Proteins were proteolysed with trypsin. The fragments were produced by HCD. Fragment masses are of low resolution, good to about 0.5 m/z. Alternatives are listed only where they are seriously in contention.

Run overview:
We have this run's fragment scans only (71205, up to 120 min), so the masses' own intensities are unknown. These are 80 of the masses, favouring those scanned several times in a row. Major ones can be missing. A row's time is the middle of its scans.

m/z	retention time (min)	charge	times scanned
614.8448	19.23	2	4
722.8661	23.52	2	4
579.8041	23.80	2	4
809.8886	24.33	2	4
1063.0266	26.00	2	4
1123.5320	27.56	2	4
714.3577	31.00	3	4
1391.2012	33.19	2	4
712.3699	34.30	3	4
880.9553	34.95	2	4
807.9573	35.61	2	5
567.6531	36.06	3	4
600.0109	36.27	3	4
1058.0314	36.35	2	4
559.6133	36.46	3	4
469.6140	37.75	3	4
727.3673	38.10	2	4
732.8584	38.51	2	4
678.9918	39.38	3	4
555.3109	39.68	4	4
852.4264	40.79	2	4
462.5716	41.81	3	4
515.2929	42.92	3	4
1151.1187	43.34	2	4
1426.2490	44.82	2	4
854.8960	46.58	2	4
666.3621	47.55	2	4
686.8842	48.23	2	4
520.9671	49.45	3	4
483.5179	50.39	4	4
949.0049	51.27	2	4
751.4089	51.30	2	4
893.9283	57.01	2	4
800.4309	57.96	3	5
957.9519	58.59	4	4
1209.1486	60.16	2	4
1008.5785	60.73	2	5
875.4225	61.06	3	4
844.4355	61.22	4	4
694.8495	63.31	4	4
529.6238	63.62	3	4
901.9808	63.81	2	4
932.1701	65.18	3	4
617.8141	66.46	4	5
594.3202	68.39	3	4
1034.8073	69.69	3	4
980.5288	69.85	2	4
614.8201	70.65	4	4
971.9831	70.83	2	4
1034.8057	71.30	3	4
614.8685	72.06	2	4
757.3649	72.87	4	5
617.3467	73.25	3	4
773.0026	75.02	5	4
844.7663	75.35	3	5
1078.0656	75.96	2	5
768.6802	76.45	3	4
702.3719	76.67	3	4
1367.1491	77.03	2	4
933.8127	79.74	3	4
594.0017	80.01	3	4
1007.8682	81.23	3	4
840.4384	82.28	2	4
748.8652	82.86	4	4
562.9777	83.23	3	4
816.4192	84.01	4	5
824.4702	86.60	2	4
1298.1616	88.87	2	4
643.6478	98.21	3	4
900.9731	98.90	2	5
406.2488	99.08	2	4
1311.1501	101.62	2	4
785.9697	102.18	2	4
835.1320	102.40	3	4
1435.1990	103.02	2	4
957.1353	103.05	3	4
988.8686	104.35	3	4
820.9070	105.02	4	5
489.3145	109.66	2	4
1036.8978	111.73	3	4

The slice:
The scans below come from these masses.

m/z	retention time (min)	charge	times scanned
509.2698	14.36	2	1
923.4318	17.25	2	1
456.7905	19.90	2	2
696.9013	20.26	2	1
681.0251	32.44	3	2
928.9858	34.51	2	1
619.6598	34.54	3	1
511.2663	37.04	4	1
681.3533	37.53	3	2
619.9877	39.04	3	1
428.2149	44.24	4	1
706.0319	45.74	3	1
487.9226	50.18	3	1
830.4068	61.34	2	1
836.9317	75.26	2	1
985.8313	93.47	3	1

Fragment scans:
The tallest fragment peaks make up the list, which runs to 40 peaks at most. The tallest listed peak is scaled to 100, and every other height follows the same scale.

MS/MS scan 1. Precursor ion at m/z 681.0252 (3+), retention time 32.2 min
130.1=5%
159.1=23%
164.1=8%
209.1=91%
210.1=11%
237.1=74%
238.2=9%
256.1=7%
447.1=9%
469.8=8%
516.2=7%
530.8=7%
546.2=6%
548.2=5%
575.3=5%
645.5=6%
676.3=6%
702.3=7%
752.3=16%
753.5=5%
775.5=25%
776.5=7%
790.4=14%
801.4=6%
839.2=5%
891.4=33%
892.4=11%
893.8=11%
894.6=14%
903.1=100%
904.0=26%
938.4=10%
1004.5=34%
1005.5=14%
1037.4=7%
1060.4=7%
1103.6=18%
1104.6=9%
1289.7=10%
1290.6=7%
Matches: {"HVPGTPYWVITNTNTGRK": "99%"}
Labelled peaks: 903.1 is y16^2, 209.1 is a2, 237.1 is b2, 1004.5 is y9, 891.4 is y8, 775.5 is y13^2, 159.1 is immonium W, 1103.6 is y10, 752.3 is b7, 1005.5 is y9 iso1, 790.4 is y7, 892.4 is y8 iso1, 1289.7 is y11, 938.4 is b8, 1104.6 is y10 iso1, 469.8 is b8^2, 1037.4 is b9, 1290.6 is y11 iso1, 676.3 is y6, 645.5 is y11^2, 753.5 is b7 iso1, 575.3 is y5, 130.1 is y1-NH3

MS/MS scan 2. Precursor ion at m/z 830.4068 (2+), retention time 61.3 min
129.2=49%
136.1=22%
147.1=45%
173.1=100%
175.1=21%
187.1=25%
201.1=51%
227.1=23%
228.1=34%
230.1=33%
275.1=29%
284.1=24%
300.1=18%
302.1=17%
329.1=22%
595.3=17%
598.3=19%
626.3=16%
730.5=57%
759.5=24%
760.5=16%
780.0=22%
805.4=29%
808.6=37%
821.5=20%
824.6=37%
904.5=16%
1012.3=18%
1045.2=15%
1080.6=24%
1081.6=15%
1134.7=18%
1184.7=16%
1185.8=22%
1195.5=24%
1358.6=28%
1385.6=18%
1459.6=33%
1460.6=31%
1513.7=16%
Matches: {"TVTYDFERLMEGAK": "99%"}
Labelled peaks: 173.1 is a2, 730.5 is y12^2, 201.1 is b2, 129.2 is y1-H2O or y3-H2O^2, 147.1 is y1, 1459.6 is y12, 1460.6 is y12 iso1, 275.1 is y3, 1358.6 is y11, 1195.5 is y10, 284.1 is b3-H2O, 1080.6 is y9, 780.0 is y13^2, 136.1 is immonium Y, 821.5 is precursor-H2O^2, 598.3 is y10^2, 1012.3 is b8, 1385.6 is b11, 302.1 is b3, 1513.7 is b13, 1081.6 is y9 iso1

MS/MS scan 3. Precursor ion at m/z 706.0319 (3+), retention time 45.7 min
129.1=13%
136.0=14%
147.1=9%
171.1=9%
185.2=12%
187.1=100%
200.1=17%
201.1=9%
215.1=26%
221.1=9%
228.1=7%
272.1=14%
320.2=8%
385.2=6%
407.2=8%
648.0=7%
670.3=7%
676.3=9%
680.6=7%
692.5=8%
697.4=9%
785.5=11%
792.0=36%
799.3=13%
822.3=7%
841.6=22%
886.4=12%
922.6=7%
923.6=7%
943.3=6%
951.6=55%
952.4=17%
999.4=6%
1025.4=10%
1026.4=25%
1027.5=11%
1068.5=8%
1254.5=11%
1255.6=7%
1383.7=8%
Matches: {"TLGYVAQEGESEKYSLTLK": "99%"}
Labelled peaks: 187.1 is a2, 951.6 is y17^2, 792.0 is y14^2, 215.1 is b2, 841.6 is y15^2, 136.0 is immonium Y, 272.1 is b3, 129.1 is y1-H2O, 1254.5 is y11, 147.1 is y1, 692.5 is y12^2, 1383.7 is y12, 407.2 is a4, 1068.5 is y9, 822.3 is b15^2, 1255.6 is y11 iso1

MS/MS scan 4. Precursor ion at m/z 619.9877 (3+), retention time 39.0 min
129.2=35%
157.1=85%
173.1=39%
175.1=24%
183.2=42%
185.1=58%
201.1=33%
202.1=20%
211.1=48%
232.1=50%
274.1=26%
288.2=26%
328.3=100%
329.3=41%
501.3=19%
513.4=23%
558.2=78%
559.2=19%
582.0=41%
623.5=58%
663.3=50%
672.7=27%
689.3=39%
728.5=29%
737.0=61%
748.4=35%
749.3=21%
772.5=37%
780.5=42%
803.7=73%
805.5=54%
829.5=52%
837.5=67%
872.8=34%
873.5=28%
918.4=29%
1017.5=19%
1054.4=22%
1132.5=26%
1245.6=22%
Matches: {"LSNAQVIDVTKMPNN[+0.9840]GR": "95%"}
Labelled peaks: 157.1 is y1-H2O, 558.2 is y5, 737.0 is y13^2, 623.5 is y11^2, 829.5 is y15^2, 232.1 is y2, 689.3 is y6, 173.1 is a2, 772.5 is y14^2, 872.8 is y16^2, 201.1 is b2, 918.4 is y8, 672.7 is y12^2, 1132.5 is y10, 175.1 is y1, 1245.6 is y11, 559.2 is y5 iso1, 1017.5 is y9

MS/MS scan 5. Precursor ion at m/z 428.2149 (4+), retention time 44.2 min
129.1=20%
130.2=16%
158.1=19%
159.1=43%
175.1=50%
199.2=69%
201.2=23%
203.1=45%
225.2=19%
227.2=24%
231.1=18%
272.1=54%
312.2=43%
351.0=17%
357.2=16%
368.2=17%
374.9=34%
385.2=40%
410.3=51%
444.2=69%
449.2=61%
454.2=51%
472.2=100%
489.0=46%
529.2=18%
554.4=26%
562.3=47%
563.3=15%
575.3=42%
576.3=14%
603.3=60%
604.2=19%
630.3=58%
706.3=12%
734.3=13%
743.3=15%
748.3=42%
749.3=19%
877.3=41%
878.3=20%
Matches: {"RDLSMMVEWLHHR": "99%"}
Labelled peaks: 472.2 is b4, 449.2 is y3, 603.3 is b5, 272.1 is b2, 454.2 is b4-H2O, 175.1 is y1, 562.3 is y4, 489.0 is y7^2, 312.2 is y2, 159.1 is immonium W, 748.3 is y5, 575.3 is b9^2 or a5, 877.3 is y6, 385.2 is b3, 374.9 is y5^2, 554.4 is y8^2, 129.1 is a1, 878.3 is y6 iso1, 225.2 is y3^2, 158.1 is y1-NH3, 604.2 is b5 iso1, 749.3 is y5 iso1, 357.2 is a3, 563.3 is y4 iso1, 734.3 is b6

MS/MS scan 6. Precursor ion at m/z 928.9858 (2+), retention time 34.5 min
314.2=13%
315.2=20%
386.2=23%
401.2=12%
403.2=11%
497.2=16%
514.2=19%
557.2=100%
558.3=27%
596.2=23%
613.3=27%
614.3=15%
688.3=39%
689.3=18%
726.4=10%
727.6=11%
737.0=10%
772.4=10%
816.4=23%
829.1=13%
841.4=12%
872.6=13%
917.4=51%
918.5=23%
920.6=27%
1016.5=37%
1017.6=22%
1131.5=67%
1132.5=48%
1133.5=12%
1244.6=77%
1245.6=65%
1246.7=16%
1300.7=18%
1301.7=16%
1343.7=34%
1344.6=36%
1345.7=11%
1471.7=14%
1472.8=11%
Matches: {"LSNAQVIDVTKMPNNGR": "99%"}
Labelled peaks: 557.2 is y5, 1244.6 is y11, 1131.5 is y10, 1245.6 is y11 iso1, 917.4 is y8, 1132.5 is y10 iso1, 688.3 is y6, 1016.5 is y9, 1344.6 is y12 iso1, 1343.7 is y12, 558.3 is y5 iso1, 613.3 is b6, 386.2 is b4, 816.4 is y7, 596.2 is b6-NH3, 918.5 is y8 iso1, 1017.6 is y9 iso1, 315.2 is b3, 514.2 is b5, 689.3 is y6 iso1, 1300.7 is b12, 497.2 is b5-NH3, 1301.7 is b12 iso1, 1471.7 is y13, 829.1 is y15^2, 872.6 is y16^2, 841.4 is b8, 1472.8 is y13 iso1, 727.6 is y13-H2O^2, 726.4 is b7

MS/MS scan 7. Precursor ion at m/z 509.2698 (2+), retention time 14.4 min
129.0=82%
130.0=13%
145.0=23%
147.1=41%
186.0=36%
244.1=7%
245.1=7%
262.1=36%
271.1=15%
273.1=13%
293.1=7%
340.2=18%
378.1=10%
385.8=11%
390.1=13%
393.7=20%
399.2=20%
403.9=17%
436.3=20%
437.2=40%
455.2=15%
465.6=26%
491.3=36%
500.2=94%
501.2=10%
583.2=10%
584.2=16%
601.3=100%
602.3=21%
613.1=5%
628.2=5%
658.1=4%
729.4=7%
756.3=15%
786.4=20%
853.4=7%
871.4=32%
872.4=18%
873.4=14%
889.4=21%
Matches: {"SGSGKPNKDK": "99%"}
Labelled peaks: 601.3 is y5, 500.2 is precursor-H2O^2, 129.0 is y1-H2O, 147.1 is y1, 437.2 is y8^2, 262.1 is y2, 871.4 is b9, 465.6 is y9^2, 145.0 is b2, 602.3 is y5 iso1, 393.7 is y7^2, 399.2 is b5-H2O, 436.3 is b9^2, 786.4 is y7, 872.4 is b9 iso1, 584.2 is y5-NH3, 756.3 is b8, 271.1 is b4-H2O, 390.1 is y3, 729.4 is y6, 244.1 is y2-H2O, 853.4 is b9-H2O, 628.2 is b7

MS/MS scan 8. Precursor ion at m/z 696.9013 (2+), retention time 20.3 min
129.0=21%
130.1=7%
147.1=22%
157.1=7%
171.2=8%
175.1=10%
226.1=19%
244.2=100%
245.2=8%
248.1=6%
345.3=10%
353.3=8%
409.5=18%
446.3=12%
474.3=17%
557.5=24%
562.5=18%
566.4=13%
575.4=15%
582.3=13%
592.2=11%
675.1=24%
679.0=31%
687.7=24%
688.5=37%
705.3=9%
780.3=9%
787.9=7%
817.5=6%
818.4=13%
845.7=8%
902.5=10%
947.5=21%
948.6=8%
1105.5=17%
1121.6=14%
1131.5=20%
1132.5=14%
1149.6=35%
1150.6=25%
Matches: {"ALRNHLLETTPK": "99%"}
Labelled peaks: 244.2 is y2, 688.5 is y6, 1149.6 is b10, 1150.6 is b10 iso1, 147.1 is y1, 129.0 is y1-H2O, 947.5 is b8, 1131.5 is b10-H2O, 226.1 is y2-H2O, 474.3 is b8^2, 575.4 is y5 or b5-NH3, 1121.6 is a10, 1132.5 is b10-H2O iso1, 818.4 is b7, 446.3 is y4, 592.2 is b5, 345.3 is y3, 705.3 is b6, 948.6 is b8 iso1, 353.3 is b6^2, 157.1 is a2

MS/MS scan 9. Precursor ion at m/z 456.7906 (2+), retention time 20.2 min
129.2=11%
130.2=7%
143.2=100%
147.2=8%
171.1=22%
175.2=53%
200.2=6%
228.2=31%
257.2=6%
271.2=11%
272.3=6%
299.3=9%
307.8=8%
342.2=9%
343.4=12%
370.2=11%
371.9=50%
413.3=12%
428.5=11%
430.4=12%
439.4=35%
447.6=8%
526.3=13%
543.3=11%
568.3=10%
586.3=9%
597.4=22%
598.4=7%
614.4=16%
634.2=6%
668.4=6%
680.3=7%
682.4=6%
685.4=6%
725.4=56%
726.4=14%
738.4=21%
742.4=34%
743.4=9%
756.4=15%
Matches: {"GIGAAIVRR": "99%"}
Labelled peaks: 143.2 is a2, 725.4 is y7-NH3, 175.2 is y1, 371.9 is y7^2, 742.4 is y7, 228.2 is b3, 171.1 is b2, 597.4 is y5-NH3, 738.4 is b8, 614.4 is y5, 726.4 is y7-NH3 iso1, 526.3 is y4-NH3, 430.4 is y3, 343.4 is y6^2, 413.3 is y3-NH3, 271.2 is a4, 428.5 is y8^2, 370.2 is b5, 543.3 is y4, 743.4 is y7 iso1, 342.2 is a5, 447.6 is precursor-H2O^2, 307.8 is y5^2, 598.4 is y5-NH3 iso1, 685.4 is y6, 200.2 is a3, 668.4 is y6-NH3

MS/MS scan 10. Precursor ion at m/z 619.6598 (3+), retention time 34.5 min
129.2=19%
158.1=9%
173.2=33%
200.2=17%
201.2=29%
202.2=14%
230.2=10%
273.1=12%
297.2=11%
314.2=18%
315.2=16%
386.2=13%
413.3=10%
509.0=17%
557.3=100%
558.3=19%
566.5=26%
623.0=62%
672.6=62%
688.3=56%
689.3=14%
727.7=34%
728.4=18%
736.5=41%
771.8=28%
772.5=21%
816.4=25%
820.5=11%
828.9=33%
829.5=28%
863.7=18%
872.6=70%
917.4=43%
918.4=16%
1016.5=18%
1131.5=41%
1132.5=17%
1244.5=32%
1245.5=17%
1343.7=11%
The same neutral mass as scan 6, at another charge and at about the same time. Recurring here: scan 6's y7, y8, y9, y10, y11, y12, y15^2 and y16^2.
Matches: {"LSNAQVIDVTKMPNNGR": "99%"}
Labelled peaks: 557.3 is y5, 872.6 is y16^2, 672.6 is y12^2, 623.0 is y11^2, 688.3 is y6, 917.4 is y8, 736.5 is y13^2, 1131.5 is y10, 173.2 is a2, 828.9 is y15^2, 1244.5 is y11, 201.2 is b2, 771.8 is y14^2, 566.5 is y10^2, 816.4 is y7, 558.3 is y5 iso1, 1016.5 is y9, 1132.5 is y10 iso1, 1245.5 is y11 iso1, 509.0 is y9^2, 918.4 is y8 iso1, 689.3 is y6 iso1, 386.2 is b4, 297.2 is b3-H2O, 1343.7 is y12, 158.1 is y1-NH3 or b3^2

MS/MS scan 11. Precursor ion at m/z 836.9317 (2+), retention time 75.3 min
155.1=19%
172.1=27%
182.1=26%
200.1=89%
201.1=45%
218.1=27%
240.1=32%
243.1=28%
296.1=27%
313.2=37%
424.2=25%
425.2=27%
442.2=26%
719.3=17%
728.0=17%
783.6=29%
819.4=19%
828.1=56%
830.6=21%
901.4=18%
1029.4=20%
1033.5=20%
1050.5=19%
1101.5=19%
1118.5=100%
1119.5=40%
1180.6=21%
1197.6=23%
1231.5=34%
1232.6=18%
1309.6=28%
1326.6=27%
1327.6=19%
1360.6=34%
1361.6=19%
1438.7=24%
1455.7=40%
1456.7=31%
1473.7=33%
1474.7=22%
Matches: {"QALELPRELFEEQA": "99%"}
Labelled peaks: 1118.5 is y9, 200.1 is b2, 828.1 is precursor-H2O^2, 1119.5 is y9 iso1, 1455.7 is b12, 313.2 is b3, 1360.6 is y11, 1231.5 is y10, 1473.7 is y12, 1456.7 is b12 iso1, 1309.6 is b11-NH3, 218.1 is y2, 172.1 is a2, 425.2 is b4-NH3, 1326.6 is b11, 296.1 is b3-NH3, 182.1 is b2-H2O, 442.2 is b4, 424.2 is b4-H2O, 1438.7 is b12-NH3, 1197.6 is b10, 1474.7 is y12 iso1, 1180.6 is b10-NH3, 1033.5 is b9-NH3, 1101.5 is y9-NH3, 1327.6 is b11 iso1, 1050.5 is b9, 1361.6 is y11 iso1, 1232.6 is y10 iso1, 719.3 is y6-NH3

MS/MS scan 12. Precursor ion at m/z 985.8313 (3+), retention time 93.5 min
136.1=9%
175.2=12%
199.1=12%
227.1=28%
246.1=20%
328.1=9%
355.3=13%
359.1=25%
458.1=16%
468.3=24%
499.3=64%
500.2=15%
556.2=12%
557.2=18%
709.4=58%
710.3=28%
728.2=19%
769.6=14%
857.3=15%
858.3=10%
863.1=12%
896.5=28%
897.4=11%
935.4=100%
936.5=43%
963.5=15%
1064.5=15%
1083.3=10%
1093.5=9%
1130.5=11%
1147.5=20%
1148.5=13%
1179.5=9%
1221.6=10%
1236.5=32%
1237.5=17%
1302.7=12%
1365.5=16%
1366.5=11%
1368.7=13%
Matches: {"MNIVVAQDLYP[+15.9949]ESLEGDEPEPLPQVR via the M+1 peak": "90%"}
Labelled peaks: 935.4 is y8, 499.3 is y4, 709.4 is y6, 936.5 is y8 iso1, 1236.5 is y11, 710.3 is y6 iso1, 359.1 is b3, 468.3 is y8^2, 1147.5 is b10, 246.1 is b2, 557.2 is b5, 1237.5 is y11 iso1, 458.1 is b4, 1365.5 is y12, 500.2 is y4 iso1, 1064.5 is y9, 355.3 is y6^2, 1148.5 is b10 iso1, 175.2 is y1, 1366.5 is y12 iso1, 1130.5 is b10-NH3, 1179.5 is y10, 136.1 is immonium Y

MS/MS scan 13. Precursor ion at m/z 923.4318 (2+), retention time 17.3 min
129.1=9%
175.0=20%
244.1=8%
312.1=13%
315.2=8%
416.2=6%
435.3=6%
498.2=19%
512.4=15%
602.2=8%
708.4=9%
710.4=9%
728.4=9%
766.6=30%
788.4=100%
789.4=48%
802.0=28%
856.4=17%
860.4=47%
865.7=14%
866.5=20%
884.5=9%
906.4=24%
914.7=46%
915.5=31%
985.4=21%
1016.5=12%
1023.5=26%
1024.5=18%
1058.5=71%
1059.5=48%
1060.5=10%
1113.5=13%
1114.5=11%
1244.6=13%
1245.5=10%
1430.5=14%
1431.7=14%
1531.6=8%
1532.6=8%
Matches: {"DKATGEMKEQTEWHR": "99%"}
Labelled peaks: 914.7 is precursor-H2O^2, 766.6 is y12^2, 802.0 is y13^2, 985.4 is y7, 175.0 is y1, 498.2 is y3, 856.4 is y6, 1430.5 is y11, 865.7 is y14^2, 1431.7 is y11 iso1, 1244.6 is y9, 1113.5 is y8, 312.1 is y2, 1114.5 is y8 iso1, 1245.5 is y9 iso1, 728.4 is y5, 710.4 is y5-H2O, 1532.6 is y12 iso1, 244.1 is b2, 602.2 is b6, 315.2 is b3, 1531.6 is y12, 416.2 is b4

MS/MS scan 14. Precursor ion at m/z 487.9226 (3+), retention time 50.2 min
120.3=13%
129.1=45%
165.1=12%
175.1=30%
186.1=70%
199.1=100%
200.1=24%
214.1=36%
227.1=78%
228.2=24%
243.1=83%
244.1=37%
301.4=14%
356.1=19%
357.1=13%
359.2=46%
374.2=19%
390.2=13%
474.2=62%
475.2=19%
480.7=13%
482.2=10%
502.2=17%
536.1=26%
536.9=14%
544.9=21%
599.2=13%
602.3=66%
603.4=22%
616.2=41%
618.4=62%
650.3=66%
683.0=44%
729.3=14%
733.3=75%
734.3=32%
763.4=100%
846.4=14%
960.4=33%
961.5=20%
Matches: {"PEFQNIMKDIAR": "99%"}
Labelled peaks: 199.1 is a2, 227.1 is b2, 733.3 is y6, 602.3 is y5, 474.2 is y4, 618.4 is y10^2, 359.2 is y3, 683.0 is y11^2, 616.2 is b5, 960.4 is y8, 734.3 is y6 iso1, 175.1 is y1, 603.4 is y5 iso1, 544.9 is y9^2, 961.5 is y8 iso1, 475.2 is y4 iso1, 356.1 is b3-H2O or b6-H2O^2, 374.2 is b3, 502.2 is b4, 729.3 is b6, 846.4 is y7, 480.7 is y8^2, 599.2 is b5-NH3, 482.2 is precursor-H2O^3

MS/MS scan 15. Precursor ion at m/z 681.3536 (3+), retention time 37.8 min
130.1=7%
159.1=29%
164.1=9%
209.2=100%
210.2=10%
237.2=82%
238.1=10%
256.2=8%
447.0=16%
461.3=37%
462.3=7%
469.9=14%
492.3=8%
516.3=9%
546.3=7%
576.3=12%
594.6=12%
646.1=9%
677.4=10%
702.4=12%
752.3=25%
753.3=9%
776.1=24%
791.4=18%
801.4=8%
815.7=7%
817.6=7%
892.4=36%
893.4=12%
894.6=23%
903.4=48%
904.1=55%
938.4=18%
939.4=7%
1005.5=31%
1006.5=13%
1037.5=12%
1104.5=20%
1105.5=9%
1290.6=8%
Compared with scan 1, this peptide measures about 0.99 Da heavier. Recurring here: that scan's b2, b7, b8, b8^2, b9 and y16^2.
Matches: {"HVPGTPYWVITNTN[+0.9840]TGRK": "95%"}
Labelled peaks: 209.2 is a2, 237.2 is b2, 903.4 is y16^2, 461.3 is y4, 892.4 is y8, 1005.5 is y9, 159.1 is immonium W, 752.3 is b7, 776.1 is y13^2, 894.6 is y16-H2O^2, 1104.5 is y10, 791.4 is y7, 938.4 is b8, 447.0 is y8^2, 469.9 is b8^2, 1006.5 is y9 iso1, 1037.5 is b9, 893.4 is y8 iso1, 576.3 is y5, 677.4 is y6, 646.1 is y11^2, 1105.5 is y10 iso1, 753.3 is b7 iso1, 1290.6 is y11, 492.3 is b5, 817.6 is y14-H2O^2, 462.3 is y4 iso1, 130.1 is y1-NH3, 939.4 is b8 iso1

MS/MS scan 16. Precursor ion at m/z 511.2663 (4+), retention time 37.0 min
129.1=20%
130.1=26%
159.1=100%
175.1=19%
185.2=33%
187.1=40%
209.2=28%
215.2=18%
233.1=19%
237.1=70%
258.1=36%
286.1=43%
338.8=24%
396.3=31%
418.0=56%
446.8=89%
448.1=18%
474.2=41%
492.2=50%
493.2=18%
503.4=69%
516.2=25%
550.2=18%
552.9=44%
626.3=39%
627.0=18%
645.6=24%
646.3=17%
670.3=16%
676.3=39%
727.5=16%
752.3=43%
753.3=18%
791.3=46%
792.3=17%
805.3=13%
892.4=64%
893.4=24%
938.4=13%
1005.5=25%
The same neutral mass as scan 15, at another charge. A modification may sit on another residue here, which would move the fragments between the two sites. Recurring here: scan 15's b5, b7, b8, y7, y8, y8^2, y9 and y11^2.
Matches: {"HVPGTPYWVITN[+0.9840]TNTGRK": "95%"}
Labelled peaks: 159.1 is immonium W, 446.8 is y8^2, 237.1 is b2, 503.4 is y9^2, 892.4 is y8, 492.2 is b5, 791.3 is y7, 552.9 is y10^2, 752.3 is b7, 474.2 is b5-H2O, 626.3 is b11^2, 676.3 is y6, 396.3 is y7^2, 209.2 is a2, 130.1 is y1-NH3, 1005.5 is y9, 338.8 is y6^2, 893.4 is y8 iso1, 645.6 is y11^2, 129.1 is y1-H2O, 753.3 is b7 iso1, 493.2 is b5 iso1, 792.3 is y7 iso1, 727.5 is y12^2, 938.4 is b8

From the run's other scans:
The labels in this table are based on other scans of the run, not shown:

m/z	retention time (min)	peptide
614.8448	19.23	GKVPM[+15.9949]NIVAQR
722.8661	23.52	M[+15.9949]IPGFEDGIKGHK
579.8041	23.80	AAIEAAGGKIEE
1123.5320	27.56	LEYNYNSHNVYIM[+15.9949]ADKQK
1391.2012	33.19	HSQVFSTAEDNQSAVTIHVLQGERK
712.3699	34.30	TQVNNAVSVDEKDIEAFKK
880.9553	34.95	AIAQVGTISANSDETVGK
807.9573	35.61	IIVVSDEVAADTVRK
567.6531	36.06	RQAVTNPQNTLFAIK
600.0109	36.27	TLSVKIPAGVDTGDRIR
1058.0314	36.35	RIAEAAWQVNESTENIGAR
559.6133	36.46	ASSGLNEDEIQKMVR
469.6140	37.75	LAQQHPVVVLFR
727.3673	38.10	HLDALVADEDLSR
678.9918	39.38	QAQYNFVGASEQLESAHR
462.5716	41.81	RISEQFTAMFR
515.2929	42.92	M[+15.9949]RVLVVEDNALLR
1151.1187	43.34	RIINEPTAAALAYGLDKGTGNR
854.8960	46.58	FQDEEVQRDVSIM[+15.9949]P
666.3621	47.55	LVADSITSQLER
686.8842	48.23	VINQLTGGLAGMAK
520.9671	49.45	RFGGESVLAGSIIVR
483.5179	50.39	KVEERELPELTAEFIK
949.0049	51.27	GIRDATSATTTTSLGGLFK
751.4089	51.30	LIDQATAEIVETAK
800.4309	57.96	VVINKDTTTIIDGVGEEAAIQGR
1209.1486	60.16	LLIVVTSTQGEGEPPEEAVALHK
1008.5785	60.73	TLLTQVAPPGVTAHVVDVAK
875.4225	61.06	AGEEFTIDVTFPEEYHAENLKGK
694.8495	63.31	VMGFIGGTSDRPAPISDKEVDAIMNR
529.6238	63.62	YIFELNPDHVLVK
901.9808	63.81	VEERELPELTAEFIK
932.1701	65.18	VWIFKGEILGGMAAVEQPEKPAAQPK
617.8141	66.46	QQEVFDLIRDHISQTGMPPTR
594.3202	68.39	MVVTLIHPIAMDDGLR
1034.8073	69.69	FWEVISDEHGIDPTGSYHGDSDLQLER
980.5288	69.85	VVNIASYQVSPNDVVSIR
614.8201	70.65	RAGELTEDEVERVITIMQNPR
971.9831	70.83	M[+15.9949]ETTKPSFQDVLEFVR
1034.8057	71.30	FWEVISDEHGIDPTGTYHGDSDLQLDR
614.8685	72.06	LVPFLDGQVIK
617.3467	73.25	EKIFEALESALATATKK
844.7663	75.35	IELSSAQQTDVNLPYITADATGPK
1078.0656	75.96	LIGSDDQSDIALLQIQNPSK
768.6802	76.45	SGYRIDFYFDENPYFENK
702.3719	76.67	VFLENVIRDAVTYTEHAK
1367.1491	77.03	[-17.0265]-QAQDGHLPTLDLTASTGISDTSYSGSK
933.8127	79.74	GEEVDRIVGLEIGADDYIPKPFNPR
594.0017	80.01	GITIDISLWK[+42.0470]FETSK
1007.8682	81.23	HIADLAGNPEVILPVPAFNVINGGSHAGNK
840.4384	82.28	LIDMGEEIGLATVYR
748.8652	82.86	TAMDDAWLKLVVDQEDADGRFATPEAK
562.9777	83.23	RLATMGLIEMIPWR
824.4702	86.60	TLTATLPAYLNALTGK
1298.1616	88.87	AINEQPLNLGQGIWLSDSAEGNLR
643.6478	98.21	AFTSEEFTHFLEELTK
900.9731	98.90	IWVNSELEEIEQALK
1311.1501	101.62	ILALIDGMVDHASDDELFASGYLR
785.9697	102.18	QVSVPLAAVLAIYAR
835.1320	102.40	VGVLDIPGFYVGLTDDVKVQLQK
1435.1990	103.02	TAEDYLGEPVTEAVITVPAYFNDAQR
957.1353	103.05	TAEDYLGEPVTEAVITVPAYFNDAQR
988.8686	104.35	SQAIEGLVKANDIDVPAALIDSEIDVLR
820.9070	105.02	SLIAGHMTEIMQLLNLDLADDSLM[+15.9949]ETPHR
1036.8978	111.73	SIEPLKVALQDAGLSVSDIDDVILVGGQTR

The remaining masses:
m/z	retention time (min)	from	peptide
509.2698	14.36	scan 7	SGSGKPNKDK
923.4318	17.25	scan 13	DKATGEMKEQTEWHR
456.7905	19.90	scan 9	GIGAAIVRR
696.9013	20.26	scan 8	ALRNHLLETTPK
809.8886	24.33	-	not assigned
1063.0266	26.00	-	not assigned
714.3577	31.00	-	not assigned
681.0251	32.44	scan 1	HVPGTPYWVITNTNTGRK
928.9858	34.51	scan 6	LSNAQVIDVTKMPNNGR
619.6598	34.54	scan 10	LSNAQVIDVTKMPNNGR
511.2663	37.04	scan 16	HVPGTPYWVITN[+0.9840]TNTGRK
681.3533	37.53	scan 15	HVPGTPYWVITNTN[+0.9840]TGRK
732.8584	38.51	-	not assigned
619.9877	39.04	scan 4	LSNAQVIDVTKMPNN[+0.9840]GR
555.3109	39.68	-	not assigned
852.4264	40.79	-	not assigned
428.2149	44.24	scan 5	RDLSMMVEWLHHR
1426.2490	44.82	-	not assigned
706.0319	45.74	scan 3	TLGYVAQEGESEKYSLTLK
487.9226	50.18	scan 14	PEFQNIMKDIAR
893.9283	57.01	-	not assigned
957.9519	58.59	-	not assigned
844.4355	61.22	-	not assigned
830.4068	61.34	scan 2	TVTYDFERLMEGAK
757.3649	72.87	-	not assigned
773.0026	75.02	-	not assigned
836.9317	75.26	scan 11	QALELPRELFEEQA
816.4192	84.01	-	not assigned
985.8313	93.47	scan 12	MNIVVAQDLYP[+15.9949]ESLEGDEPEPLPQVR via the M+1 peak
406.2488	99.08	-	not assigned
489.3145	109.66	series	likely a PEG-type polymer or detergent, one of a series with steps of C2H4O